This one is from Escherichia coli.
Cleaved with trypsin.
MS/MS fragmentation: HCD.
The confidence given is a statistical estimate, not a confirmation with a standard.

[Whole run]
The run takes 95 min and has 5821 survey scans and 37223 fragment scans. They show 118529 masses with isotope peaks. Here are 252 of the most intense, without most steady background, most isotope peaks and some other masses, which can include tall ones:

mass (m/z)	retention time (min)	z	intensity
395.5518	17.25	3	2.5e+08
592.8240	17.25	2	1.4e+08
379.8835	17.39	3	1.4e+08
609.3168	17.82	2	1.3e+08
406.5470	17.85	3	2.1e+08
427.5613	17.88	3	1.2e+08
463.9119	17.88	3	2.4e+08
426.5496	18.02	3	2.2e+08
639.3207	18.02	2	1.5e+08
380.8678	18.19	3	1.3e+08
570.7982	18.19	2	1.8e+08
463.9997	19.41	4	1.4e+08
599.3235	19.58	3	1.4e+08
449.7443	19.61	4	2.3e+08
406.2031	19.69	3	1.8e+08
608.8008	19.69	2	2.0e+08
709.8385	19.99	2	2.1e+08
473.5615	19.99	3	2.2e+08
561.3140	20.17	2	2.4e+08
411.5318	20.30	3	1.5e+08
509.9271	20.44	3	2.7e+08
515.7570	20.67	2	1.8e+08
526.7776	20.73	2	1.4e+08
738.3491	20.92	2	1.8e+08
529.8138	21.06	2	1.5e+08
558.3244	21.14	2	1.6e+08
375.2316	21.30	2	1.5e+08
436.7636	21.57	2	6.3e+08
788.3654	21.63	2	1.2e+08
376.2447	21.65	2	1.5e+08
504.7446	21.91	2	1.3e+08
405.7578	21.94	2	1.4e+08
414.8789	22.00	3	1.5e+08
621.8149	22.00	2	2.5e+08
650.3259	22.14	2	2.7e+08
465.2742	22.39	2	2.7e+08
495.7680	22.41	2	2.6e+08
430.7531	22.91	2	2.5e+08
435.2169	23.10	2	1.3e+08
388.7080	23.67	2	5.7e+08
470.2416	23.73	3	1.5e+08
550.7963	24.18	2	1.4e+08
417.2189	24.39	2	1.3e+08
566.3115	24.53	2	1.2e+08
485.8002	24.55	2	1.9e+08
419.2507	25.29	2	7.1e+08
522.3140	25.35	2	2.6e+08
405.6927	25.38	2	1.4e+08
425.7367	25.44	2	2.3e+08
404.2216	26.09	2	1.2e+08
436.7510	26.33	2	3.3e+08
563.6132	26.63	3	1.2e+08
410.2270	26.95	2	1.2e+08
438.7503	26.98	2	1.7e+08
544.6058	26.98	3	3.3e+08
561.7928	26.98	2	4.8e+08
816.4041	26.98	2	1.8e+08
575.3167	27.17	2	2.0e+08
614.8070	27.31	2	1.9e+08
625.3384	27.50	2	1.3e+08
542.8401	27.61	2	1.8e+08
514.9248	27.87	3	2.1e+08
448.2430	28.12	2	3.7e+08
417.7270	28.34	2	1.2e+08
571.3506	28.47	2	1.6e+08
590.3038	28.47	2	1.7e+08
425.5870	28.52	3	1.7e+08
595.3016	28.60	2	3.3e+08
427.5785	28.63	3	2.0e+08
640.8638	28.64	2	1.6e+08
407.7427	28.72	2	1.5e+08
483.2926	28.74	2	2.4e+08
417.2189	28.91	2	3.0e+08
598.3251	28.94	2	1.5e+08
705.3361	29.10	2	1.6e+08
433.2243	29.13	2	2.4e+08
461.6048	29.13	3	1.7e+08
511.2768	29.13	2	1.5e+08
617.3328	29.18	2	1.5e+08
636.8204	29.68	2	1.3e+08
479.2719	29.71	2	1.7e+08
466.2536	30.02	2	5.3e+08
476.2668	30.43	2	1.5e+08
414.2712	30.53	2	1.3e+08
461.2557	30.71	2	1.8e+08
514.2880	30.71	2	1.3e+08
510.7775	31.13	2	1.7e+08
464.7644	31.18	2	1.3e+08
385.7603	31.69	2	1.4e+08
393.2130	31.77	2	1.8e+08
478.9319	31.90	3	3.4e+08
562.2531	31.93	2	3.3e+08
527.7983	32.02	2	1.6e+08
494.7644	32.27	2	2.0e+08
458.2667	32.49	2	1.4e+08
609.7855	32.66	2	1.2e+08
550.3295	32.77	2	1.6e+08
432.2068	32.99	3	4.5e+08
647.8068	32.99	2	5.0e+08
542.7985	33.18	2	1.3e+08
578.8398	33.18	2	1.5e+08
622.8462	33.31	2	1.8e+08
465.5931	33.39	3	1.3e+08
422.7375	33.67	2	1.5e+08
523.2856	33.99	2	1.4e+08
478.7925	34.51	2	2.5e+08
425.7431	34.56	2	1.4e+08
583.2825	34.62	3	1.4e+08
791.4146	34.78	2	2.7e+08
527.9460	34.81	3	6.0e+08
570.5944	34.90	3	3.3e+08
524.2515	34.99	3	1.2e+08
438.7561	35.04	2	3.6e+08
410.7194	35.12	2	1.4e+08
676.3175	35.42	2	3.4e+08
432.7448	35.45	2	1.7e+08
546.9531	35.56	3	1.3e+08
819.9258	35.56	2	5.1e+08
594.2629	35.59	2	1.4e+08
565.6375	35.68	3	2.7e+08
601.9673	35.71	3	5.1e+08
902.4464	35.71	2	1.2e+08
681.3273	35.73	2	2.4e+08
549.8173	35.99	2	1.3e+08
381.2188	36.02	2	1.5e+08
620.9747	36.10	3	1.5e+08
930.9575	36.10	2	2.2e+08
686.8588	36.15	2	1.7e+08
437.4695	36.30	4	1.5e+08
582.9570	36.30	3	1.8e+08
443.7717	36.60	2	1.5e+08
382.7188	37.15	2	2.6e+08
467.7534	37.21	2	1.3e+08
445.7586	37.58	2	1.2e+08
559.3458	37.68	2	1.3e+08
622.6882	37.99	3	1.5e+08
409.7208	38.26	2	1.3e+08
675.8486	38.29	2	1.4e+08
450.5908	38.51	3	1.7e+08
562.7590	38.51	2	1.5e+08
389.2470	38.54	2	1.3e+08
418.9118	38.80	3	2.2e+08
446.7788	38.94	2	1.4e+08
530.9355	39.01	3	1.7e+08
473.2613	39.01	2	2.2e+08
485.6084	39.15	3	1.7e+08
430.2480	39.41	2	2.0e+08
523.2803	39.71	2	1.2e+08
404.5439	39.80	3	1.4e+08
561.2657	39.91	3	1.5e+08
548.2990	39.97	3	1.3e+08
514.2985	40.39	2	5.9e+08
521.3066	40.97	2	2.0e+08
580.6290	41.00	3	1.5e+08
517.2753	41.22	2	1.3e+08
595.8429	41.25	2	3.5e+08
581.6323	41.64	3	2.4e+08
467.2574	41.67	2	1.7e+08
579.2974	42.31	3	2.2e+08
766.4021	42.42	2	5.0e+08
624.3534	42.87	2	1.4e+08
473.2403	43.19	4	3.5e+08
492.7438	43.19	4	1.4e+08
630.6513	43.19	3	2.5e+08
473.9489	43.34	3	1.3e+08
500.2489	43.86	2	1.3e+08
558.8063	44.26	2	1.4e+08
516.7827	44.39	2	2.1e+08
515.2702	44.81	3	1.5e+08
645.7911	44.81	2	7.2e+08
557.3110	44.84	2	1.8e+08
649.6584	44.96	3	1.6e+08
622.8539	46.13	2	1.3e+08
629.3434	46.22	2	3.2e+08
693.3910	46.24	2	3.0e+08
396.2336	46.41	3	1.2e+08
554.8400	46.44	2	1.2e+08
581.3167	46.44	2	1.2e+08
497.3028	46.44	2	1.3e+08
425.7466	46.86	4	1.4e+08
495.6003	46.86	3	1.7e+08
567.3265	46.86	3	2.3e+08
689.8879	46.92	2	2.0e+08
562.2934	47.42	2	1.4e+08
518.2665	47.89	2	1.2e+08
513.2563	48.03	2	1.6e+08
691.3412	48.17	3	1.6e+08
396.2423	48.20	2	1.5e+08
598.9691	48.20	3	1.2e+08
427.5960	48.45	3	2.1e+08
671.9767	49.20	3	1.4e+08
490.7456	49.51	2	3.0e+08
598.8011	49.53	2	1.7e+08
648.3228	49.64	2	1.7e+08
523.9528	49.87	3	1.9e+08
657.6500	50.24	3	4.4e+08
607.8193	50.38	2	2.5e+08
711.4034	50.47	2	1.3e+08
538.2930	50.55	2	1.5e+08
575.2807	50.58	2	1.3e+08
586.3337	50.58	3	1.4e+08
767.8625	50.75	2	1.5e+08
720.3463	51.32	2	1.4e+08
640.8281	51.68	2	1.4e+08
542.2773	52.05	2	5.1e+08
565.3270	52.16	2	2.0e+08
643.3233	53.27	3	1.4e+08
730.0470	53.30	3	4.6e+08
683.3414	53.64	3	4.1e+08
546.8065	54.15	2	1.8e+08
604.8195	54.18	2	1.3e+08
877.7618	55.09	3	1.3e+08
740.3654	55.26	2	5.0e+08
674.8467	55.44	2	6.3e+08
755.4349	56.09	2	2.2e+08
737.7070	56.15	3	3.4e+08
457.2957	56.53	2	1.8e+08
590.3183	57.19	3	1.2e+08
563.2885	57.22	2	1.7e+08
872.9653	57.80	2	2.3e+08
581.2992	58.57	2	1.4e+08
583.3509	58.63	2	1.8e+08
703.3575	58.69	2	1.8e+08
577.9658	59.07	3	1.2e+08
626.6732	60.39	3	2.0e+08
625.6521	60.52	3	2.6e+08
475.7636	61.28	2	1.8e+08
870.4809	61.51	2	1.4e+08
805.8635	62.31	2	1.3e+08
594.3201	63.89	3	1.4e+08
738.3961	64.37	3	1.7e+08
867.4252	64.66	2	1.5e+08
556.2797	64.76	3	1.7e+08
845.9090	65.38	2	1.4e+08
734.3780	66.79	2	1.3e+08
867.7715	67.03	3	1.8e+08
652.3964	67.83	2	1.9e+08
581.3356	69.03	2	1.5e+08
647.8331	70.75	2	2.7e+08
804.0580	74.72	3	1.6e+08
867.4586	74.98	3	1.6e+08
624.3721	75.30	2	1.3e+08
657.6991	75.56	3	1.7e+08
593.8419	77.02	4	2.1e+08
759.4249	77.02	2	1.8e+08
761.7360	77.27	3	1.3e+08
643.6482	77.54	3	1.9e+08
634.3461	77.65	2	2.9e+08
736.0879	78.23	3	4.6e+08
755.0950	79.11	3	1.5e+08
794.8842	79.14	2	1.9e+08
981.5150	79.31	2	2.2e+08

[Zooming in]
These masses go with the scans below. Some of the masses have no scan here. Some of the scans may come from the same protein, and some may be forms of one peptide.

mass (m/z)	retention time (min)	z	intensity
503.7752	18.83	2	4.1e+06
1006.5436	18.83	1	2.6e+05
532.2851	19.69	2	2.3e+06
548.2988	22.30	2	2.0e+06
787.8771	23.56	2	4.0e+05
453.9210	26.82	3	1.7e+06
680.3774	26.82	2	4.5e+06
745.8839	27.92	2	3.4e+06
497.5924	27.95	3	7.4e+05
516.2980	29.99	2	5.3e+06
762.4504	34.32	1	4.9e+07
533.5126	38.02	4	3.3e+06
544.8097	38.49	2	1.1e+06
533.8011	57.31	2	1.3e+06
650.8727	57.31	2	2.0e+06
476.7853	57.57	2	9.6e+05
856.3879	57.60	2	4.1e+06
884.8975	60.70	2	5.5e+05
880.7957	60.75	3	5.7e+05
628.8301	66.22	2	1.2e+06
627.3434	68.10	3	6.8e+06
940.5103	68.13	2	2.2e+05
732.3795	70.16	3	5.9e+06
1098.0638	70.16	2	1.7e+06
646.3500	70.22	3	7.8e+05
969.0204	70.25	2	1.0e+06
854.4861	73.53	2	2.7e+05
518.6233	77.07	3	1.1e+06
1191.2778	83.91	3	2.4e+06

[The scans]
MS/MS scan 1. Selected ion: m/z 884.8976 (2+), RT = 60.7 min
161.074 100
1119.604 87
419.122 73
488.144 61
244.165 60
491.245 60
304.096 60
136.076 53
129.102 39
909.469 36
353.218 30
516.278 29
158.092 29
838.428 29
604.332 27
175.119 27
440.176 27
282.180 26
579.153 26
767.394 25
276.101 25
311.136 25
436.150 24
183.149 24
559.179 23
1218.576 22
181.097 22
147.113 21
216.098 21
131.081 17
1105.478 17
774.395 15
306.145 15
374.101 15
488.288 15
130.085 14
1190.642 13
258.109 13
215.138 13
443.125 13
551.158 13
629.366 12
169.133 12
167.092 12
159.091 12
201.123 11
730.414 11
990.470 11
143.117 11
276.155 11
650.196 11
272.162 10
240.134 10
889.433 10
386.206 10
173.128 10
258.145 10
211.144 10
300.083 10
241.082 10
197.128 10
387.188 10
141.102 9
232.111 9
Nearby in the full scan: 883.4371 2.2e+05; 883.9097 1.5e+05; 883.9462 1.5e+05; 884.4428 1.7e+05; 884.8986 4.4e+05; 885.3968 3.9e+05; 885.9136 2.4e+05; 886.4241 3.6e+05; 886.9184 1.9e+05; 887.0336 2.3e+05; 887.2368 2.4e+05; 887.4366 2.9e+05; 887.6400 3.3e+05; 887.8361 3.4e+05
Annotated peaks:
m/z 147.113: y1
m/z 276.155: y2
m/z 491.245: y4
m/z 604.332: y5
m/z 767.394: y6
m/z 838.428: y7
m/z 909.469: y8
m/z 1119.604: y10
m/z 1190.642: y11
m/z 304.096: b2
m/z 419.122: b3
m/z 579.153: b4
m/z 650.196: b5
m/z 129.102: y1-H2O
m/z 130.085: y1-NH3
m/z 258.145: y2-H2O
m/z 386.206: y3-H2O
m/z 387.188: y3-NH3
m/z 161.074: a1
m/z 276.101: a2
m/z 551.158: a4
m/z 173.128: int. IS-CO
m/z 183.149: int. PI-CO
m/z 201.123: int. IS
m/z 211.144: int. PI
m/z 216.098: int. SQ
m/z 258.109: int. QE
m/z 282.180: int. API
m/z 306.145: int. AAY
m/z 353.218: int. APIA
m/z 516.278: int. PIAAY
m/z 629.366: int. PIAAYI
m/z 136.076: Y immonium
Suggested sequence: (cam)-MDDC(cam)APIAAYISQEK
Confidence: favoured

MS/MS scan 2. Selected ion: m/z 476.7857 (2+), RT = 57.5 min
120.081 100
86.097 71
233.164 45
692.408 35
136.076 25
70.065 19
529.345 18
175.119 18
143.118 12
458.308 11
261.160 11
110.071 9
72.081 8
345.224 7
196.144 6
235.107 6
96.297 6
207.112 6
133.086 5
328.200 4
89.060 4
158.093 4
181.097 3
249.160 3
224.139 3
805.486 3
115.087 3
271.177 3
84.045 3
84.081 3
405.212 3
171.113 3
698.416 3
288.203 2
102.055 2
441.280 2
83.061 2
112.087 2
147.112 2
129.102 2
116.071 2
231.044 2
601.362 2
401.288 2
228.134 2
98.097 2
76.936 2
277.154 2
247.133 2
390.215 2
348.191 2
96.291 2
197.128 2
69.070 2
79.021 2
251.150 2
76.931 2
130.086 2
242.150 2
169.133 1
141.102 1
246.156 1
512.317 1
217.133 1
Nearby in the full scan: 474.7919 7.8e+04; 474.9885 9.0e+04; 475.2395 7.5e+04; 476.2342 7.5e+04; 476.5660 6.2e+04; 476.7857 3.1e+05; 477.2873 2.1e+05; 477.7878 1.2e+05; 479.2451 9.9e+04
Annotated peaks:
m/z 175.119: y1
m/z 288.203: y2
m/z 345.224: y3
m/z 458.308: y4
m/z 529.345: y5
m/z 692.408: y6
m/z 805.486: y7
m/z 261.160: b2
m/z 158.093: y1-NH3
m/z 271.177: y2-NH3
m/z 328.200: y3-NH3
m/z 441.280: y4-NH3
m/z 512.317: y5-NH3
m/z 233.164: a2
m/z 143.118: int. LG-CO
m/z 171.113: int. LG
m/z 207.112: int. YA-CO
m/z 235.107: int. YA
m/z 242.150: int. ALG
m/z 249.160: int. LY-CO
m/z 277.154: int. LY
m/z 348.191: int. LYA
m/z 405.212: int. YALG
m/z 86.097: L/I immonium
m/z 112.087: R-NH3 immonium
m/z 120.081: F immonium
m/z 136.076: Y immonium
Suggested sequence: FLYALGIR
Confidence: secure

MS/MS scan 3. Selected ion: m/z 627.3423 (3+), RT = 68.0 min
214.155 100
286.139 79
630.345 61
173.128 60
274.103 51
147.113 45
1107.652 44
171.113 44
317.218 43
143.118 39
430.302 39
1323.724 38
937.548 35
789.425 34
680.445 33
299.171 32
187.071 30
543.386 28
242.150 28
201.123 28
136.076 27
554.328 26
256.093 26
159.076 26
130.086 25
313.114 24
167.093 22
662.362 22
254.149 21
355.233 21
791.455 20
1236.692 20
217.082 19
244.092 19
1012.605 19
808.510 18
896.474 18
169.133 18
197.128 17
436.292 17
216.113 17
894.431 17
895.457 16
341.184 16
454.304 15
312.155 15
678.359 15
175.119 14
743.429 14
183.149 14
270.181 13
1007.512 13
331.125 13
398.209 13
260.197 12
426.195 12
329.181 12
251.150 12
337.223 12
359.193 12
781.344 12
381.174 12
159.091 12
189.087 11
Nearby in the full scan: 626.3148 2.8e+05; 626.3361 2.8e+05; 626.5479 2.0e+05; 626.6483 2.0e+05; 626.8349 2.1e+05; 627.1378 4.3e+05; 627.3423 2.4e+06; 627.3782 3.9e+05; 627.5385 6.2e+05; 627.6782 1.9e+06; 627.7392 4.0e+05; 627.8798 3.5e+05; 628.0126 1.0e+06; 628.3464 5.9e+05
Annotated peaks:
m/z 147.113: y1
m/z 260.197: y2
m/z 317.218: y3
m/z 430.302: y4
m/z 543.386: y5
m/z 680.445: y6
m/z 808.510: y7
m/z 937.548: y8
m/z 1107.652: y10
m/z 554.328: y10^2
m/z 1236.692: y11
m/z 1323.724: y12
m/z 662.362: y12^2
m/z 171.113: b2
m/z 286.139: b3
m/z 130.086: y1-NH3
m/z 789.425: y15-NH3^2
m/z 426.195: b5-H2O
m/z 143.118: a2
m/z 244.092: int. GDA
m/z 256.093: int. DAS-H2O
m/z 274.103: int. DAS
m/z 331.125: int. GDAS
m/z 359.193: int. ASLS
Suggested sequence: LGDASLSEGLEQHLLGLK
Confidence: secure

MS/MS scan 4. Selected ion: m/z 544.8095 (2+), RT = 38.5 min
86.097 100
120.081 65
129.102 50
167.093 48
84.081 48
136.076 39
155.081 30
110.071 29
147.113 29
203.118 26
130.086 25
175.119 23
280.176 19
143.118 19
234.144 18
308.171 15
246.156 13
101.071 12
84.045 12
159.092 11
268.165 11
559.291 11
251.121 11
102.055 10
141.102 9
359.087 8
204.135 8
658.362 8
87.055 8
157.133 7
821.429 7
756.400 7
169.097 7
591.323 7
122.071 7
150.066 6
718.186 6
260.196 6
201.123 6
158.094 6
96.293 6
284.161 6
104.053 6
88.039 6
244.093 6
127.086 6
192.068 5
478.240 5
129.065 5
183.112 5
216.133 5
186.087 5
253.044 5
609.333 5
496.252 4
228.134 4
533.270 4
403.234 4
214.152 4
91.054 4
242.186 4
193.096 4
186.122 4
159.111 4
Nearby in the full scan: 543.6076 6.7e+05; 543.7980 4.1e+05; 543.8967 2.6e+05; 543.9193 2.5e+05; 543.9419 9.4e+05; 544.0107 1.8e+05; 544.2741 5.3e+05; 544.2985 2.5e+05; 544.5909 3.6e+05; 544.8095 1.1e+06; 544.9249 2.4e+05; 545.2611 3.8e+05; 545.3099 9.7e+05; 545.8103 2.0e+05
Annotated peaks:
m/z 147.113: y1
m/z 234.144: y2
m/z 308.171: b2
m/z 496.252: b4
m/z 609.333: b5
m/z 756.400: b6
m/z 129.102: y1-H2O
m/z 130.086: y1-NH3
m/z 216.133: y2-H2O
m/z 478.240: b4-H2O
m/z 591.323: b5-H2O
m/z 167.093: a1
m/z 280.176: a2
m/z 183.112: int. IS-H2O
m/z 201.123: int. IS
m/z 84.081: K-NH3 immonium
m/z 86.097: L/I immonium
m/z 110.071: H immonium
m/z 120.081: F immonium
Suggested sequence: (cam)-HISTIFVSK
Confidence: uncertain
Close rivals: H(cam)ISTIFVSK [outside chance]
Positional isomers that this scan does not fully resolve.

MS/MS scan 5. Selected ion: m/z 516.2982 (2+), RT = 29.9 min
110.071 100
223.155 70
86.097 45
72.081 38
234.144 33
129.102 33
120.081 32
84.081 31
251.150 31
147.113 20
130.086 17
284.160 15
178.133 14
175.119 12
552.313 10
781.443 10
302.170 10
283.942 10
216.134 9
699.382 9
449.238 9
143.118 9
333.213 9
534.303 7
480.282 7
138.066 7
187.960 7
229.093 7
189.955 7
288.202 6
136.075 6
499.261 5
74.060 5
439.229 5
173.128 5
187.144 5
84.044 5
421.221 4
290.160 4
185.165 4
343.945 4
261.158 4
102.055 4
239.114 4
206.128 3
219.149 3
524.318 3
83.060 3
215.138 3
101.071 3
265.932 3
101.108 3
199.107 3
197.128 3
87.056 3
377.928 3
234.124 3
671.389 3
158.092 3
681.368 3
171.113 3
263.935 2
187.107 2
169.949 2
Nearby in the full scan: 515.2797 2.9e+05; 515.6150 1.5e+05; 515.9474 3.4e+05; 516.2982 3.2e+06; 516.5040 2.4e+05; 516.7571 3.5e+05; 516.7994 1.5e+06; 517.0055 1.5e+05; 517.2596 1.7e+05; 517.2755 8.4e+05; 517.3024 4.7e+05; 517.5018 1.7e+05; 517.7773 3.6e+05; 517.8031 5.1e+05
Annotated peaks:
m/z 147.113: y1
m/z 234.144: y2
m/z 333.213: y3
m/z 480.282: y4
m/z 781.443: y7
m/z 251.150: b2
m/z 439.229: b4
m/z 552.313: b5
m/z 699.382: b6
m/z 129.102: y1-H2O
m/z 130.086: y1-NH3
m/z 216.134: y2-H2O
m/z 421.221: b4-H2O
m/z 534.303: b5-H2O
m/z 681.368: b6-H2O
m/z 223.155: a2
m/z 524.318: a5
m/z 671.389: a6
m/z 187.107: int. VS
m/z 187.144: int. TI-CO
m/z 197.128: int. TI-H2O
m/z 215.138: int. TI
m/z 261.158: int. IF
m/z 284.160: int. IST-H2O
m/z 302.170: int. IST
m/z 449.238: int. STIF
m/z 72.081: V immonium
m/z 74.060: T immonium
m/z 84.081: K-NH3 immonium
m/z 86.097: L/I immonium
m/z 101.108: K immonium
m/z 110.071: H immonium
m/z 120.081: F immonium
Suggested sequence: HISTIFVSK
Confidence: secure

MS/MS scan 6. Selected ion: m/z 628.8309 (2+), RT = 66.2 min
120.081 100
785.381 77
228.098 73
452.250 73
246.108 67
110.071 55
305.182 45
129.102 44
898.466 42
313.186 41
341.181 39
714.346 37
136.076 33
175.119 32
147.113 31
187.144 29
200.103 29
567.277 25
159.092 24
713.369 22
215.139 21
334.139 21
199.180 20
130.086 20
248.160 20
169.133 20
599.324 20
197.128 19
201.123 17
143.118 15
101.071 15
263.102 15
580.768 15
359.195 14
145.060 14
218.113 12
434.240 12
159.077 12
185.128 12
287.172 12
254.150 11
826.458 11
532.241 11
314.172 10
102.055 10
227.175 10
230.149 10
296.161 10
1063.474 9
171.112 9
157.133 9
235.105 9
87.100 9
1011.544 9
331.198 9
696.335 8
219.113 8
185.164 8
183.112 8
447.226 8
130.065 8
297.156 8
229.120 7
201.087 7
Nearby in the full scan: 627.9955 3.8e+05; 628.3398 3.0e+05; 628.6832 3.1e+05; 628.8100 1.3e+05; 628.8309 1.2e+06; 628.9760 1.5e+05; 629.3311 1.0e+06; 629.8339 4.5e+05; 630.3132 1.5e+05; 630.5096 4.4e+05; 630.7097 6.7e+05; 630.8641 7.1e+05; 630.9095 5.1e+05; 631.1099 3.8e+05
Annotated peaks:
m/z 147.113: y1
m/z 248.160: y2
m/z 305.182: y3
m/z 452.250: y4
m/z 567.277: y5
m/z 714.346: y6
m/z 785.381: y7
m/z 898.466: y8
m/z 1011.544: y9
m/z 145.060: b2
m/z 246.108: b3
m/z 359.195: b4
m/z 129.102: y1-H2O
m/z 130.086: y1-NH3
m/z 230.149: y2-H2O
m/z 287.172: y3-H2O
m/z 434.240: y4-H2O
m/z 696.335: y6-H2O
m/z 228.098: b3-H2O
m/z 341.181: b4-H2O
m/z 218.113: a3
m/z 331.198: a4
m/z 157.133: int. LA-CO
m/z 159.077: int. GT
m/z 185.128: int. LA
m/z 187.144: int. TL-CO
m/z 197.128: int. TL-H2O
m/z 199.180: int. LL-CO
m/z 215.139: int. TL
m/z 219.113: int. AF
m/z 227.175: int. LL
m/z 263.102: int. FD
m/z 334.139: int. AFD
m/z 447.226: int. LAFD
m/z 120.081: F immonium
Suggested sequence: SGTLLAFDFGTK
Confidence: secure

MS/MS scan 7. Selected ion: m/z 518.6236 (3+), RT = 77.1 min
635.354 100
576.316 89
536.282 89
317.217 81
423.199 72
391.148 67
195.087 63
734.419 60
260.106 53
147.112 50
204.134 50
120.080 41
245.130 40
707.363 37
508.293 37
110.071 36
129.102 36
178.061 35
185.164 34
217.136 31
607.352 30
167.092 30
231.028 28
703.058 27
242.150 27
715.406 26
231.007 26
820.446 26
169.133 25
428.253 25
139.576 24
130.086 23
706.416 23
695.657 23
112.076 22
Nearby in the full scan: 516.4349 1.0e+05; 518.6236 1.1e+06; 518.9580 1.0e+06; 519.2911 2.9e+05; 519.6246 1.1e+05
Annotated peaks:
m/z 147.112: y1
m/z 204.134: y2
m/z 317.217: y3
m/z 576.316: y5
m/z 707.363: y6
m/z 820.446: y7
m/z 195.087: b2
m/z 423.199: b4
m/z 536.282: b5
m/z 635.354: b6
m/z 734.419: b7
m/z 129.102: y1-H2O
m/z 130.086: y1-NH3
m/z 428.253: y4-NH3
m/z 167.092: a2
m/z 607.352: a6
m/z 217.136: int. LM-CO
m/z 242.150: int. QL
m/z 245.130: int. LM
m/z 260.106: int. MQ
m/z 391.148: int. MMQ
m/z 110.071: H immonium
Suggested sequence: GHLDLVVLMMQLGK
Confidence: secure

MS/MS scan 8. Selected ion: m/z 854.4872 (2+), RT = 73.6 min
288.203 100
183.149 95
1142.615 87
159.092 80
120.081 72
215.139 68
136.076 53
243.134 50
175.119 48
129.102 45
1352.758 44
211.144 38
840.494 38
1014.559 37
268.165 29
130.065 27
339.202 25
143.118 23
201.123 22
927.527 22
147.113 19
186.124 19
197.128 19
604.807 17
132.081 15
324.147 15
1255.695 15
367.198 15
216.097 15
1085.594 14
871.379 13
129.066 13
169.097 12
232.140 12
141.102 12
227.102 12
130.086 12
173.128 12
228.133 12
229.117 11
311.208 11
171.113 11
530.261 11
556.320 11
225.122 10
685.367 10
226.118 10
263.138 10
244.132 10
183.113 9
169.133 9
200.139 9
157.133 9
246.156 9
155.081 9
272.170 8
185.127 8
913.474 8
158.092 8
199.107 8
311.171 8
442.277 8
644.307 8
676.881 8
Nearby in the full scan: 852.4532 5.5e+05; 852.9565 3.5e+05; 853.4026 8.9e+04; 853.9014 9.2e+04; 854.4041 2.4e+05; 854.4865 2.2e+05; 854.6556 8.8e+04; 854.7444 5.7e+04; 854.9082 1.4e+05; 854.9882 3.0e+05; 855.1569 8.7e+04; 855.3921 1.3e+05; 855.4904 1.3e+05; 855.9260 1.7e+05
Annotated peaks:
m/z 175.119: y1
m/z 288.203: y2
m/z 840.494: y7
m/z 927.527: y8
m/z 1014.559: y9
m/z 1085.594: y10
m/z 1142.615: y11
m/z 1255.695: y12
m/z 1352.758: y13
m/z 676.881: y13^2
m/z 243.134: b2
m/z 158.092: y1-NH3
m/z 225.122: b2-H2O
m/z 215.139: a2
m/z 216.097: int. GAS
m/z 268.165: int. PIG
m/z 339.202: int. PIQ
Suggested sequence: EILPIGASSPIQVDIR
Confidence: secure

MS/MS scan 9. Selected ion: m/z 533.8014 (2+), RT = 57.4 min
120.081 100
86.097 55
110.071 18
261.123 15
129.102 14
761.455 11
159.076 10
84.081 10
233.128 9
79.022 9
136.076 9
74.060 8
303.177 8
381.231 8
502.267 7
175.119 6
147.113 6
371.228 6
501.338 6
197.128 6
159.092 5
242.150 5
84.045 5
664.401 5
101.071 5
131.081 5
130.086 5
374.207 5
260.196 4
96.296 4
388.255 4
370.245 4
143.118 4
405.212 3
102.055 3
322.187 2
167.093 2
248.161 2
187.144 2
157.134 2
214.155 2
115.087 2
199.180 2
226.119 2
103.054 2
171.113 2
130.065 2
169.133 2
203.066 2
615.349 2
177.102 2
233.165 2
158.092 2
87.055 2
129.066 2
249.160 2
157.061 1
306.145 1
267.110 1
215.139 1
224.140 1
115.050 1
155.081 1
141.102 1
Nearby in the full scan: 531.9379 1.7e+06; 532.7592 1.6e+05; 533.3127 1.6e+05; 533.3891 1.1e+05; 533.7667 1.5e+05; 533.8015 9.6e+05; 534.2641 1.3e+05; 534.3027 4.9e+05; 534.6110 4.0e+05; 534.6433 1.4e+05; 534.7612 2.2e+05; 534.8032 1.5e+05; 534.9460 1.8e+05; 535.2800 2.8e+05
Annotated peaks:
m/z 147.113: y1
m/z 260.196: y2
m/z 388.255: y3
m/z 501.338: y4
m/z 664.401: y5
m/z 761.455: y6
m/z 381.231: y6^2
m/z 159.076: b2
m/z 306.145: b3
m/z 129.102: y1-H2O
m/z 130.086: y1-NH3
m/z 370.245: y3-H2O
m/z 371.228: y3-NH3
m/z 74.060: a1
m/z 131.081: a2
m/z 214.155: int. IQ-CO
m/z 233.128: int. PY-CO
m/z 242.150: int. IQ
m/z 261.123: int. PY
m/z 374.207: int. PYI
m/z 405.212: int. YIQ
m/z 502.267: int. PYIQ
m/z 615.349: int. PYIQL
m/z 84.045: Q-NH3 immonium
m/z 84.081: K-NH3 immonium
m/z 86.097: L/I immonium
m/z 101.071: Q immonium
m/z 120.081: F immonium
m/z 136.076: Y immonium
Suggested sequence: TGFPYIQLK
Confidence: secure

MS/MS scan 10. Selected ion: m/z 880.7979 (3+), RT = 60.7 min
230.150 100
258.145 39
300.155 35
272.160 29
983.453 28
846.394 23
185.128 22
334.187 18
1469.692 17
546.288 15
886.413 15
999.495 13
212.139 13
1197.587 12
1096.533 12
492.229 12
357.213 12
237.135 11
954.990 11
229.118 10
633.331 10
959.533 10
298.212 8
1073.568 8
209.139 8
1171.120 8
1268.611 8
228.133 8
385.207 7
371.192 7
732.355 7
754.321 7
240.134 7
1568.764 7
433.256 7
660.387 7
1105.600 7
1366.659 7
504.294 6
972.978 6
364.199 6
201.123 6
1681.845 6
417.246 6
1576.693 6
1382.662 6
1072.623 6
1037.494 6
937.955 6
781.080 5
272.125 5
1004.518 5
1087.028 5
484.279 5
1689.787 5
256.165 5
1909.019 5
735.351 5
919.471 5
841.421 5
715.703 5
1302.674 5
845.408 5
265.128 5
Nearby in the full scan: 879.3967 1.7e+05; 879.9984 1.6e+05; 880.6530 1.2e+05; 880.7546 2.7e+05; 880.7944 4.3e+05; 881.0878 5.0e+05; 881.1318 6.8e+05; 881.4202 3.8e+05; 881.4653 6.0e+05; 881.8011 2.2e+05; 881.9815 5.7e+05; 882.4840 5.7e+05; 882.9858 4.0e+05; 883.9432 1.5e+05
Annotated peaks:
m/z 417.246: y3
m/z 546.288: y4
m/z 732.355: y6
m/z 846.394: y7
m/z 983.453: y8
m/z 492.229: y8^2
m/z 1096.533: y9
m/z 1197.587: y10
m/z 1268.611: y11
m/z 1382.662: y12
m/z 1469.692: y13
m/z 735.351: y13^2
m/z 1568.764: y14
m/z 1681.845: y15
m/z 841.421: y15^2
m/z 919.471: y17^2
m/z 954.990: y18^2
m/z 1004.518: y19^2
m/z 1171.120: y22^2
m/z 781.080: y22^3
m/z 300.155: b2
m/z 633.331: b5
m/z 959.533: b9
m/z 1072.623: b10
m/z 1909.019: b18
m/z 272.160: a2
m/z 209.139: int. VH-CO
m/z 228.133: int. VAG
m/z 237.135: int. VH
m/z 334.187: int. PVH
m/z 433.256: int. PVHV
m/z 504.294: int. PVHVA
Suggested sequence: (cam)-LEPVHVAGVLVSNATLHNADEIER
Confidence: favoured

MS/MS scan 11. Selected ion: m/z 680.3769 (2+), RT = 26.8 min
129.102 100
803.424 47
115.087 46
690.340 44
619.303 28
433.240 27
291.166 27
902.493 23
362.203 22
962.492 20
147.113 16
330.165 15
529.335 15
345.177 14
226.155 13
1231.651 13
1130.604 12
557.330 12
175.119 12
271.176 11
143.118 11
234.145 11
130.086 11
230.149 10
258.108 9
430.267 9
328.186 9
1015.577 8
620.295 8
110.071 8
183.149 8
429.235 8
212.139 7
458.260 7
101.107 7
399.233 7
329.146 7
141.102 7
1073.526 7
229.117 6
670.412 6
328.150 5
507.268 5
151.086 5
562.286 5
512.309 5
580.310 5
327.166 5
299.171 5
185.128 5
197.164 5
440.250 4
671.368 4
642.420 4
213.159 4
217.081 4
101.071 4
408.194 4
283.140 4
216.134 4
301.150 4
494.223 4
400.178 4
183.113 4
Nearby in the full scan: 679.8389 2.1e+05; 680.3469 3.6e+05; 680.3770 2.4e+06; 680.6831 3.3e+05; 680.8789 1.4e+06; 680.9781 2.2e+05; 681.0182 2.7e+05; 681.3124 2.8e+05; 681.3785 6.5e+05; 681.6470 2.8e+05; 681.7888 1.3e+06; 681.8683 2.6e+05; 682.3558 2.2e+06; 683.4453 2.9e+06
Annotated peaks:
m/z 147.113: y1
m/z 234.145: y2
m/z 291.166: y3
m/z 362.203: y4
m/z 433.240: y5
m/z 562.286: y6
m/z 619.303: y7
m/z 690.340: y8
m/z 803.424: y9
m/z 902.493: y10
m/z 1015.577: y11
m/z 1130.604: y12
m/z 1231.651: y13
m/z 230.149: b2
m/z 345.177: b3
m/z 458.260: b4
m/z 557.330: b5
m/z 670.412: b6
m/z 129.102: y1-H2O
m/z 130.086: y1-NH3
m/z 216.134: y2-H2O
m/z 301.150: y7-H2O^2
m/z 212.139: b2-H2O
m/z 327.166: b3-H2O
m/z 328.150: b3-NH3
m/z 440.250: b4-H2O
m/z 101.107: a1
m/z 430.267: a4
m/z 529.335: a5
m/z 642.420: a6
m/z 671.368: prec-H2O^2
m/z 185.128: int. IA
m/z 213.159: int. LV
m/z 217.081: int. TD
m/z 229.117: int. DL
m/z 258.108: int. AGE
m/z 328.186: int. DLV
m/z 329.146: int. AGEA
m/z 330.165: int. TDL
m/z 429.235: int. TDLV
Suggested sequence: KTDLVIAGEAAGSK
Confidence: secure

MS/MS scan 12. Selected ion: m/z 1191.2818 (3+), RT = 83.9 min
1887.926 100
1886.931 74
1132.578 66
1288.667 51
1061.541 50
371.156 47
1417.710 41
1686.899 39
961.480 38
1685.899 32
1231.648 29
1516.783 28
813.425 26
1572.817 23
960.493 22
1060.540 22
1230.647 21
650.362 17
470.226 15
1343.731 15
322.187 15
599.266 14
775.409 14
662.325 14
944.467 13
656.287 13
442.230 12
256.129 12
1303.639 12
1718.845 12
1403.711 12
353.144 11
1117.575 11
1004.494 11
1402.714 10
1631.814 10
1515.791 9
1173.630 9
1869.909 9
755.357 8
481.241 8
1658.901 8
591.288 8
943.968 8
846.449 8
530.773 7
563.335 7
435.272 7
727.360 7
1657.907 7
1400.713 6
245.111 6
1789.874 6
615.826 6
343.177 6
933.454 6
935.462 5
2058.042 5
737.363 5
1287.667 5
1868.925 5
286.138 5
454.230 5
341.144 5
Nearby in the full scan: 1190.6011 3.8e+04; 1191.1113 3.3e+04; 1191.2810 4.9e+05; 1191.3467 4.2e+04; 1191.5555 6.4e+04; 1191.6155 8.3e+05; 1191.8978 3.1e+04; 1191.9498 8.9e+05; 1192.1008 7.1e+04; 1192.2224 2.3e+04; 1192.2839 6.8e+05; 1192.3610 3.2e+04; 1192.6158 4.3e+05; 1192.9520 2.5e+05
Annotated peaks:
m/z 322.187: y2
m/z 435.272: y3
m/z 563.335: y4
m/z 650.362: y5
m/z 813.425: y6
m/z 960.493: y7
m/z 1061.541: y8
m/z 1132.578: y9
m/z 1231.648: y10
m/z 1288.667: y11
m/z 1417.710: y12
m/z 1516.783: y13
m/z 1631.814: y14
m/z 1718.845: y15
m/z 1789.874: y16
m/z 1886.931: y17
m/z 943.968: y17^2
m/z 343.177: b3
m/z 933.454: b9
m/z 1004.494: b10
m/z 1117.575: b11
m/z 1303.639: b13
m/z 1402.714: b14
m/z 1515.791: b15
m/z 1572.817: b16
m/z 1685.899: b17
m/z 1868.925: y17-H2O
m/z 1869.909: y17-NH3
m/z 935.462: y17-NH3^2
m/z 1657.907: a17
m/z 256.129: int. PAS
m/z 286.138: int. ADV
m/z 341.144: int. PDGA
m/z 371.156: int. PASD
m/z 454.230: int. PDGAI
m/z 470.226: int. PASDV
m/z 591.288: int. PDGAIH
m/z 599.266: int. PASDVE
m/z 944.467: y17^2 isotope
m/z 1403.711: b14 isotope
m/z 1658.901: a17 isotope
m/z 1686.899: b17 isotope
m/z 1887.926: y17 isotope
Suggested sequence: GWVPDGAIHAIADVLGIPASDVEGVATFYSQIFR
Confidence: secure

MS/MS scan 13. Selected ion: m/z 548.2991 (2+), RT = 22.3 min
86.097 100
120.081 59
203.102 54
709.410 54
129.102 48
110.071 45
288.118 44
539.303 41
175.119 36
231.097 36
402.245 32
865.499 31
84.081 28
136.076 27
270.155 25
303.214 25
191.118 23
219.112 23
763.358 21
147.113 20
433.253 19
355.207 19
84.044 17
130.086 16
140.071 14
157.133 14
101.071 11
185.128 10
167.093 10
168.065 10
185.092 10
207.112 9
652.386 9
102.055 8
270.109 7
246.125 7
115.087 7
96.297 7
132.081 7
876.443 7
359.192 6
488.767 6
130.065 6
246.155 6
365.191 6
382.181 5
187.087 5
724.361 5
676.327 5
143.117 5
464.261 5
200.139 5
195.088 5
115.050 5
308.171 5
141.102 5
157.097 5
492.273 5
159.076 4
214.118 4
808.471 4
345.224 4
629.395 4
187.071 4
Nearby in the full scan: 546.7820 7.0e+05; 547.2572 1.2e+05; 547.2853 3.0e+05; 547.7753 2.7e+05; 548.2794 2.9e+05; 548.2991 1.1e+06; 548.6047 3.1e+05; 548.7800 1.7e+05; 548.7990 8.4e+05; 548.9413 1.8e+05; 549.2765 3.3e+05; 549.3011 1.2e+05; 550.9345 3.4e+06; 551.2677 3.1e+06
Annotated peaks:
m/z 175.119: y1
m/z 246.155: y2
m/z 345.224: y3
m/z 402.245: y4
m/z 539.303: y5
m/z 270.155: y5^2
m/z 652.386: y6
m/z 709.410: y7
m/z 355.207: y7^2
m/z 808.471: y8
m/z 865.499: y9
m/z 433.253: y9^2
m/z 231.097: b2
m/z 288.118: b3
m/z 488.767: y10-H2O^2
m/z 270.109: b3-H2O
m/z 203.102: a2
m/z 129.102: int. GV-CO
m/z 157.097: int. GV
m/z 159.076: int. EG-CO
m/z 167.093: int. HG-CO
m/z 187.071: int. EG
m/z 195.088: int. HG
m/z 214.118: int. GVG
m/z 308.171: int. GLH
m/z 365.191: int. GLHG
m/z 84.044: E-H2O immonium
m/z 86.097: L/I immonium
m/z 102.055: E immonium
m/z 110.071: H immonium
Suggested sequence: TEGVGLHGVAR
Confidence: secure

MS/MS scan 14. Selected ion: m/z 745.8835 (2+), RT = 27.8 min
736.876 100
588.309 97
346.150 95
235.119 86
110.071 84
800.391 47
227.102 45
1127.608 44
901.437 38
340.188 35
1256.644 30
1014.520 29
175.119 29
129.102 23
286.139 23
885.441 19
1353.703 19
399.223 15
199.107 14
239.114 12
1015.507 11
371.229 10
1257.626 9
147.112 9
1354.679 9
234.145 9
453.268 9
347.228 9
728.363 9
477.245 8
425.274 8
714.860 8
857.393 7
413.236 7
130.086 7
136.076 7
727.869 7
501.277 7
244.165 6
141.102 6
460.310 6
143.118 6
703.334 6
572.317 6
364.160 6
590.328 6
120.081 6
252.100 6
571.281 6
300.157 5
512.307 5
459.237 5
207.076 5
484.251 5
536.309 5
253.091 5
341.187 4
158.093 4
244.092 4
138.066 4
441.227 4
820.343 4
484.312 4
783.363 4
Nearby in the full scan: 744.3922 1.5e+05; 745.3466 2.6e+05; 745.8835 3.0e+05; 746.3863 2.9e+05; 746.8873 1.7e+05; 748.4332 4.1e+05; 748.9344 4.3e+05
Annotated peaks:
m/z 175.119: y1
m/z 501.277: y4
m/z 588.309: y5
m/z 703.334: y6
m/z 800.391: y7
m/z 901.437: y8
m/z 1014.520: y9
m/z 1127.608: y10
m/z 1256.644: y11
m/z 1353.703: y12
m/z 235.119: b2
m/z 364.160: b3
m/z 477.245: b4
m/z 590.328: b5
m/z 158.093: y1-NH3
m/z 484.251: y4-NH3
m/z 571.281: y5-NH3
m/z 783.363: y7-NH3
m/z 346.150: b3-H2O
m/z 459.237: b4-H2O
m/z 572.317: b5-H2O
m/z 885.441: b8-H2O
m/z 736.876: prec-H2O^2
m/z 199.107: int. TP
m/z 227.102: int. PE
m/z 286.139: int. SPT
m/z 340.188: int. PEL
m/z 425.274: int. LITP
m/z 453.268: int. PELI
m/z 110.071: H immonium
Suggested sequence: HPELITPDSPTQR
Confidence: secure

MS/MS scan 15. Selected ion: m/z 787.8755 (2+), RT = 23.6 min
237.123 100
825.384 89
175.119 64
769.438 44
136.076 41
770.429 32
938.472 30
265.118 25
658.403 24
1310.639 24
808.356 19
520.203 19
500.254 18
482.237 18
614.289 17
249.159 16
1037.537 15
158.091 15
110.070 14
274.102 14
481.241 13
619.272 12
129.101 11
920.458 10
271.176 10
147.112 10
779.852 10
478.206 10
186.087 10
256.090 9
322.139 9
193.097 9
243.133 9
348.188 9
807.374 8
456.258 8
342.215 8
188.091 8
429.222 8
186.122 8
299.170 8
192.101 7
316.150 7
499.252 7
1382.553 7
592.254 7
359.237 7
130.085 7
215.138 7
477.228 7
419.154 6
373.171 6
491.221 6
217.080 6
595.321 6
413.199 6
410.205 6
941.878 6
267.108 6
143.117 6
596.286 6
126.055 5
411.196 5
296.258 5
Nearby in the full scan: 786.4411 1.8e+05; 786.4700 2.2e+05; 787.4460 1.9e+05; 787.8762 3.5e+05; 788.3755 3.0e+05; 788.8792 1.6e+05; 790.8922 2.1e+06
Annotated peaks:
m/z 147.112: y1
m/z 348.188: y3
m/z 477.228: y4
m/z 614.289: y5
m/z 825.384: y7
m/z 413.199: y7^2
m/z 938.472: y8
m/z 1037.537: y9
m/z 1310.639: y12
m/z 265.118: b2
m/z 322.139: b3
m/z 129.101: y1-H2O
m/z 130.085: y1-NH3
m/z 596.286: y5-H2O
m/z 807.374: y7-H2O
m/z 808.356: y7-NH3
m/z 920.458: y8-H2O
m/z 520.203: b5-H2O
m/z 619.272: b6-H2O
m/z 237.123: a2
m/z 217.080: int. SE
m/z 256.090: int. GSE-H2O
m/z 267.108: int. HE
m/z 274.102: int. GSE
m/z 316.150: int. SEV
m/z 373.171: int. GSEV
m/z 478.206: int. PNHE
m/z 110.070: H immonium
m/z 136.076: Y immonium
Suggested sequence: TYGSEVLPNHENSK
Confidence: secure

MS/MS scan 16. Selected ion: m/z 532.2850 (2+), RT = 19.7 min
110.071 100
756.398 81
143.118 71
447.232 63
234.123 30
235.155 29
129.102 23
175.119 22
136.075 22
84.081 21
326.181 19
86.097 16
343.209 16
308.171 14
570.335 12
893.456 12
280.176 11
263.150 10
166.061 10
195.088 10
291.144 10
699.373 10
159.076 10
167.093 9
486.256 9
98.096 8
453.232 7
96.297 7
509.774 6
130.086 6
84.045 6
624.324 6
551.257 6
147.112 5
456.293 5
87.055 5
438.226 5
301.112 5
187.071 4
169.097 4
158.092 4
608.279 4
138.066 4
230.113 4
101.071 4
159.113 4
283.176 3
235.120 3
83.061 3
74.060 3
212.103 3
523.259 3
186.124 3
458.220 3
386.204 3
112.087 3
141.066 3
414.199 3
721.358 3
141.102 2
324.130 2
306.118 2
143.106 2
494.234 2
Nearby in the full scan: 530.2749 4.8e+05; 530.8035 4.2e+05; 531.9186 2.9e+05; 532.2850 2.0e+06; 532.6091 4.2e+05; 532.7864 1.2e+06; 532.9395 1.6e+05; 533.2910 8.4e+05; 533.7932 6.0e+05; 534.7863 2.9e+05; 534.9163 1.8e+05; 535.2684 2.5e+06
Annotated peaks:
m/z 175.119: y1
m/z 343.209: y3
m/z 456.293: y4
m/z 570.335: y5
m/z 699.373: y6
m/z 756.398: y7
m/z 893.456: y8
m/z 447.232: y8^2
m/z 308.171: b2
m/z 494.234: b4
m/z 608.279: b5
m/z 721.358: b6
m/z 158.092: y1-NH3
m/z 326.181: y3-NH3
m/z 438.226: y8-H2O^2
m/z 143.118: a1
m/z 280.176: a2
m/z 141.102: int. PA-CO
m/z 159.076: int. GE-CO
m/z 167.093: int. HG-CO
m/z 169.097: int. PA
m/z 187.071: int. GE
m/z 195.088: int. HG
m/z 301.112: int. GEN
m/z 306.118: int. HGE-H2O
m/z 324.130: int. HGE
m/z 414.199: int. GENI
m/z 84.045: E-H2O immonium
m/z 86.097: L/I immonium
m/z 87.055: N immonium
m/z 110.071: H immonium
m/z 112.087: R-NH3 immonium
Suggested sequence: (cam)-LHGENIPAR
Confidence: probable

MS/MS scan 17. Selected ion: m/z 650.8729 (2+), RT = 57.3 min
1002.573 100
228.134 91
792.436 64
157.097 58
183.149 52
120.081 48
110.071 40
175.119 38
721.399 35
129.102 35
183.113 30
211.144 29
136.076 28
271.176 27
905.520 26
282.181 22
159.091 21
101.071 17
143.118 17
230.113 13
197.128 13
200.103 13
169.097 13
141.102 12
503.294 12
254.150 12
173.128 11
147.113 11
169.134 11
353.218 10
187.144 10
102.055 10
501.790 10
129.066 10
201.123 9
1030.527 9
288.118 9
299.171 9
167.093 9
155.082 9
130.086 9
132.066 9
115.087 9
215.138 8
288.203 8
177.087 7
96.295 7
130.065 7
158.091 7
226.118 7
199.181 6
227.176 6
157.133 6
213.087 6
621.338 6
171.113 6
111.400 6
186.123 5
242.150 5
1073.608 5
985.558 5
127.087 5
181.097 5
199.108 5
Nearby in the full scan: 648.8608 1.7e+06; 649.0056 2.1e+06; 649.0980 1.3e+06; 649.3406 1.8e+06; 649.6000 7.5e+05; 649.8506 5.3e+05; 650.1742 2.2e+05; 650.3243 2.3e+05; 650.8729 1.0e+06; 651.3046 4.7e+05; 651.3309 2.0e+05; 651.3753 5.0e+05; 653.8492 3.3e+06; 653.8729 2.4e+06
Annotated peaks:
m/z 175.119: y1
m/z 288.203: y2
m/z 503.294: y4
m/z 721.399: y6
m/z 792.436: y7
m/z 905.520: y8
m/z 1002.573: y9
m/z 501.790: y9^2
m/z 1073.608: y10
m/z 157.097: b2
m/z 228.134: b3
m/z 299.171: b4
m/z 158.091: y1-NH3
m/z 271.176: y2-NH3
m/z 129.102: a2
m/z 129.066: int. GA
m/z 141.102: int. AP-CO
m/z 169.097: int. AP
m/z 183.149: int. PL-CO
m/z 200.103: int. GAA
m/z 211.144: int. PL
m/z 242.150: int. QI
m/z 282.181: int. APL
m/z 353.218: int. AAPL
m/z 101.071: Q immonium
m/z 120.081: F immonium
Suggested sequence: VGAAPLAAFSQIR
Confidence: secure

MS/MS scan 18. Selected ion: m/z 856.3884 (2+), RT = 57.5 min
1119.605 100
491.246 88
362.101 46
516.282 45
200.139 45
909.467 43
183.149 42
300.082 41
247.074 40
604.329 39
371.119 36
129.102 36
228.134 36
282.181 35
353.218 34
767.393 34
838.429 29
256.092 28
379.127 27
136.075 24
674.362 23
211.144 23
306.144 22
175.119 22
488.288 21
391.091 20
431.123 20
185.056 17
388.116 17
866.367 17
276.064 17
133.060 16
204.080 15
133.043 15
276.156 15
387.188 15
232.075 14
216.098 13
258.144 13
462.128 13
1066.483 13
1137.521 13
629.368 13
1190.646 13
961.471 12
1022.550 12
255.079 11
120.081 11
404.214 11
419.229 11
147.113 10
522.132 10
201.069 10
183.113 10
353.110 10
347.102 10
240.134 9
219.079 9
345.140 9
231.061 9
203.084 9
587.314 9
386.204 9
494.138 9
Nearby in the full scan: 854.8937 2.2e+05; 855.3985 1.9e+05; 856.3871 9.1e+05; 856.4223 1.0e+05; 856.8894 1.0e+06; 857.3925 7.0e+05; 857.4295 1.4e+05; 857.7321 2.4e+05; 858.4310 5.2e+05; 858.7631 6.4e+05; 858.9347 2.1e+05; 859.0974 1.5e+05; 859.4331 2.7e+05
Annotated peaks:
m/z 147.113: y1
m/z 276.156: y2
m/z 404.214: y3
m/z 491.246: y4
m/z 604.329: y5
m/z 767.393: y6
m/z 838.429: y7
m/z 909.467: y8
m/z 1022.550: y9
m/z 1119.605: y10
m/z 1190.646: y11
m/z 247.074: b2
m/z 362.101: b3
m/z 522.132: b4
m/z 129.102: y1-H2O
m/z 258.144: y2-H2O
m/z 386.204: y3-H2O
m/z 387.188: y3-NH3
m/z 219.079: a2
m/z 494.138: a4
m/z 282.181: int. API
m/z 306.144: int. AAY
m/z 345.140: int. SQE
m/z 347.102: int. DC(cam)A
m/z 353.218: int. APIA
m/z 391.091: int. DDC(cam)
m/z 419.229: int. IAAY
m/z 462.128: int. DDC(cam)A
m/z 516.282: int. PIAAY
m/z 629.368: int. PIAAYI
m/z 133.043: C(cam) immonium
m/z 136.075: Y immonium
Suggested sequence: MDDC(cam)APIAAYISQEK
Confidence: secure

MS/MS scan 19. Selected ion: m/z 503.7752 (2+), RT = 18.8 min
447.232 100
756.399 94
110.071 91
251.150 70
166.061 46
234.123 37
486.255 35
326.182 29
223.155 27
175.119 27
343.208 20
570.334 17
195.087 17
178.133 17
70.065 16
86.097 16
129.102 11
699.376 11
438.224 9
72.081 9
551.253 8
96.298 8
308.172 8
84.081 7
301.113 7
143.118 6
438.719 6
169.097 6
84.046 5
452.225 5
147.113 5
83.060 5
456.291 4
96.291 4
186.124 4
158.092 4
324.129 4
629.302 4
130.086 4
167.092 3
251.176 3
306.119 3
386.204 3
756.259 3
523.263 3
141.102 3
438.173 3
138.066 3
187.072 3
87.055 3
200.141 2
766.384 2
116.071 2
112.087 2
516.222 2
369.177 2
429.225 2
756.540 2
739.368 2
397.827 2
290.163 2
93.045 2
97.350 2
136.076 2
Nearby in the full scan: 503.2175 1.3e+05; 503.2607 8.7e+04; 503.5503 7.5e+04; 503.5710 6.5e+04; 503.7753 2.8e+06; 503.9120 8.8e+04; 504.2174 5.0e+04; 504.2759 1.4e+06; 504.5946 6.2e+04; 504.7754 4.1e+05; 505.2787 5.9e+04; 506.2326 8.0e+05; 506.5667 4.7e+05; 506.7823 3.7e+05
Against scan 16, the neutral mass is about 57.02 Da lighter. The peaks in common include that scan's y1, y3, y4, y5, y6, y7 and y8^2. Shifted by that mass: scan 16's b2 to 251.150, b5 to 551.253.
Annotated peaks:
m/z 175.119: y1
m/z 343.208: y3
m/z 456.291: y4
m/z 570.334: y5
m/z 699.376: y6
m/z 756.399: y7
m/z 447.232: y8^2
m/z 251.150: b2
m/z 308.172: b3
m/z 551.253: b5
m/z 158.092: y1-NH3
m/z 326.182: y3-NH3
m/z 739.368: y7-NH3
m/z 438.224: y8-H2O^2
m/z 438.719: y8-NH3^2
m/z 290.163: b3-H2O
m/z 223.155: a2
m/z 523.263: a5
m/z 141.102: int. PA-CO
m/z 167.092: int. HG-CO
m/z 169.097: int. PA
m/z 187.072: int. GE
m/z 195.087: int. HG
m/z 301.113: int. GEN
m/z 306.119: int. HGE-H2O
m/z 324.129: int. HGE
m/z 438.173: int. HGEN
m/z 70.065: P immonium
m/z 84.046: E-H2O immonium
m/z 86.097: L/I immonium
m/z 87.055: N immonium
m/z 110.071: H immonium
m/z 112.087: R-NH3 immonium
Suggested sequence: LHGENIPAR
Confidence: secure

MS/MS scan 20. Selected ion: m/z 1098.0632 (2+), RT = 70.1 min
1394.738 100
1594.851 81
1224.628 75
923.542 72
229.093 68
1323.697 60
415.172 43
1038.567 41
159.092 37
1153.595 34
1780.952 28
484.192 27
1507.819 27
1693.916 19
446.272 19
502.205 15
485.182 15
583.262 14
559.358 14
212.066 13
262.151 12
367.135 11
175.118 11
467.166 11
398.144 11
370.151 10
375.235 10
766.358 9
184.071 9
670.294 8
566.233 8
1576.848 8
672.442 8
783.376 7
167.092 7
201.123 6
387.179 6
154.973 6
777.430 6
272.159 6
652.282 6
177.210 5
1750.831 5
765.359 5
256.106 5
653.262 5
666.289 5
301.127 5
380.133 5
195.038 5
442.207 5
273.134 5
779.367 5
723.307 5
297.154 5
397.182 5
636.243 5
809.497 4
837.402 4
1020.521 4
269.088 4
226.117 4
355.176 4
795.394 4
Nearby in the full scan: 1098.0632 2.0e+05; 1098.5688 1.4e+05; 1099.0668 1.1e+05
Annotated peaks:
m/z 175.118: y1
m/z 262.151: y2
m/z 375.235: y3
m/z 446.272: y4
m/z 559.358: y5
m/z 672.442: y6
m/z 809.497: y7
m/z 923.542: y9
m/z 1038.567: y10
m/z 1153.595: y11
m/z 1224.628: y12
m/z 1323.697: y13
m/z 1394.738: y14
m/z 1507.819: y15
m/z 1594.851: y16
m/z 1693.916: y17
m/z 1780.952: y18
m/z 229.093: b2
m/z 415.172: b3
m/z 502.205: b4
m/z 1576.848: y16-H2O
m/z 212.066: b2-NH3
m/z 398.144: b3-NH3
m/z 484.192: b4-H2O
m/z 485.182: b4-NH3
m/z 583.262: b5-H2O
m/z 670.294: b6-H2O
m/z 783.376: b7-H2O
m/z 387.179: a3
m/z 201.123: int. SI
m/z 272.159: int. SIA
m/z 273.134: int. NW-CO
m/z 301.127: int. NW
m/z 367.135: int. DGGH
m/z 159.092: W immonium
Suggested sequence: NNWSVSIAVADDGGHLLALSR
Confidence: secure

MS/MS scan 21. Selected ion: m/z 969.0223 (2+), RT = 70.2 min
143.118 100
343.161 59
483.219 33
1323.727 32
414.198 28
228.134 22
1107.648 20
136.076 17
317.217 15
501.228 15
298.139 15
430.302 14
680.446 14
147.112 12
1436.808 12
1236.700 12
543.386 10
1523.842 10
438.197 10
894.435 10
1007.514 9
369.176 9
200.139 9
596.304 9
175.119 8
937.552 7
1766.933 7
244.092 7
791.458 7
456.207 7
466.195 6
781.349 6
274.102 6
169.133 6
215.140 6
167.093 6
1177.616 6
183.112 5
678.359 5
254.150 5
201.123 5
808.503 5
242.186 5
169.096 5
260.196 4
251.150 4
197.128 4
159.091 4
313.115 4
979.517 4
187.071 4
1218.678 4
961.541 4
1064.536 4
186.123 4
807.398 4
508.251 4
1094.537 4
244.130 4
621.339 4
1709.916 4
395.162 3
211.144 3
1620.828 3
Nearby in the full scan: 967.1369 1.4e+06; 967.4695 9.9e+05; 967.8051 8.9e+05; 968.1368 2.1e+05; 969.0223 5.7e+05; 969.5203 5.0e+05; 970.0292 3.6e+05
Against scan 3, this peptide measures about 57.02 Da heavier. Recurring here: scan 3's y4, y5, y6, y7, y8, y10, y11 and y12. Shifted by that mass: that scan's b2 to 228.134, b3 to 343.161.
Annotated peaks:
m/z 147.112: y1
m/z 260.196: y2
m/z 317.217: y3
m/z 430.302: y4
m/z 543.386: y5
m/z 680.446: y6
m/z 808.503: y7
m/z 937.552: y8
m/z 1107.648: y10
m/z 1236.700: y11
m/z 1323.727: y12
m/z 1436.808: y13
m/z 1523.842: y14
m/z 1709.916: y16
m/z 1766.933: y17
m/z 228.134: b2
m/z 343.161: b3
m/z 414.198: b4
m/z 501.228: b5
m/z 1620.828: b15
m/z 242.186: y2-H2O
m/z 1218.678: y11-H2O
m/z 483.219: b5-H2O
m/z 596.304: b6-H2O
m/z 143.118: a1
m/z 200.139: a2
m/z 183.112: int. SL-H2O
m/z 187.071: int. DA
m/z 201.123: int. SL
m/z 244.092: int. GDA
m/z 251.150: int. HL
m/z 274.102: int. DAS
m/z 508.251: int. LEQH
Suggested sequence: (cam)-LGDASLSEGLEQHLLGLK
Confidence: probable

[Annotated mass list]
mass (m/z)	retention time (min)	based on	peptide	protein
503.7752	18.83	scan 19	LHGENIPAR	ligA
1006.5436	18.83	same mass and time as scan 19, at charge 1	LHGENIPAR	ligA
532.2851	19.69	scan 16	(cam)-LHGENIPAR	ligA
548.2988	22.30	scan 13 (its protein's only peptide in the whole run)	TEGVGLHGVAR	yegR (rests on one peptide)
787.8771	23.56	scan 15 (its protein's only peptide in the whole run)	TYGSEVLPNHENSK	ggt (rests on one peptide)
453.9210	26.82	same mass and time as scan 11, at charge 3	KTDLVIAGEAAGSK	ligA
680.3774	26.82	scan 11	KTDLVIAGEAAGSK	ligA
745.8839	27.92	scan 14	HPELITPDSPTQR	ligA
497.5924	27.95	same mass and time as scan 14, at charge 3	HPELITPDSPTQR	ligA
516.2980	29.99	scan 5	HISTIFVSK	uacR
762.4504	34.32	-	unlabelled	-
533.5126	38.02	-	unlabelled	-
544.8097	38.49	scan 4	(cam)-HISTIFVSK (uncertain)	uacR, if the peptide is right
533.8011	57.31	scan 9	TGFPYIQLK	ribD
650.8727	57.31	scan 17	VGAAPLAAFSQIR	ligA
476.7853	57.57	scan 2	FLYALGIR	ligA
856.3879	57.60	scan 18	MDDC(cam)APIAAYISQEK	glcG
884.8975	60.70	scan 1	(cam)-MDDC(cam)APIAAYISQEK (uncertain)	glcG, if the peptide is right
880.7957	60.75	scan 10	(cam)-LEPVHVAGVLVSNATLHNADEIER (uncertain)	ligA, if the peptide is right
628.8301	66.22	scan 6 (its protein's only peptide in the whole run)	SGTLLAFDFGTK	yqgF (rests on one peptide)
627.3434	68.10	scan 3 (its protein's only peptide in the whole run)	LGDASLSEGLEQHLLGLK	fkpB (rests on one peptide)
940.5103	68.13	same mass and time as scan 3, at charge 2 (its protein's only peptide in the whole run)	LGDASLSEGLEQHLLGLK	fkpB (rests on one peptide)
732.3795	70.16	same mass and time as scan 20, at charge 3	NNWSVSIAVADDGGHLLALSR	glcG
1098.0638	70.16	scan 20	NNWSVSIAVADDGGHLLALSR	glcG
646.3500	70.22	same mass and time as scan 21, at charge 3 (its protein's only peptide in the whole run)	(cam)-LGDASLSEGLEQHLLGLK	fkpB (rests on one peptide)
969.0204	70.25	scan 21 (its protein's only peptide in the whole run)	(cam)-LGDASLSEGLEQHLLGLK	fkpB (rests on one peptide)
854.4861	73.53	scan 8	EILPIGASSPIQVDIR	uacR
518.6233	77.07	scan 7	GHLDLVVLMMQLGK	ribD
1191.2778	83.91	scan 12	GWVPDGAIHAIADVLGIPASDVEGVATFYSQIFR	nuoE

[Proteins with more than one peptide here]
- Scans 2, 11, 14, 16, 17 and 19: 5 peptides of DNA ligase (ligA, Q8XBL5). These scans cover residues 49-74, 159-167, 511-518 and 635-648 of its 671 residues. Scan 10 may belong here too.
- Scans 5 and 8: 2 peptides of Putative uric acid sigma-54-dependent transcriptional regulator UacR (uacR, Q46802). These scans cover residues 139-147 and 393-408 of its 592 residues. Scan 4 may belong here too.
- Scans 7 and 9: 2 peptides of Riboflavin biosynthesis protein RibD (ribD, P25539). These scans cover residues 144-152 and 277-290 of its 367 residues.
- Scans 18 and 20: 2 peptides of Protein GlcG (glcG, P0AEQ1). These scans cover residues 26-61 of its 134 residues. Scan 1 may belong here too.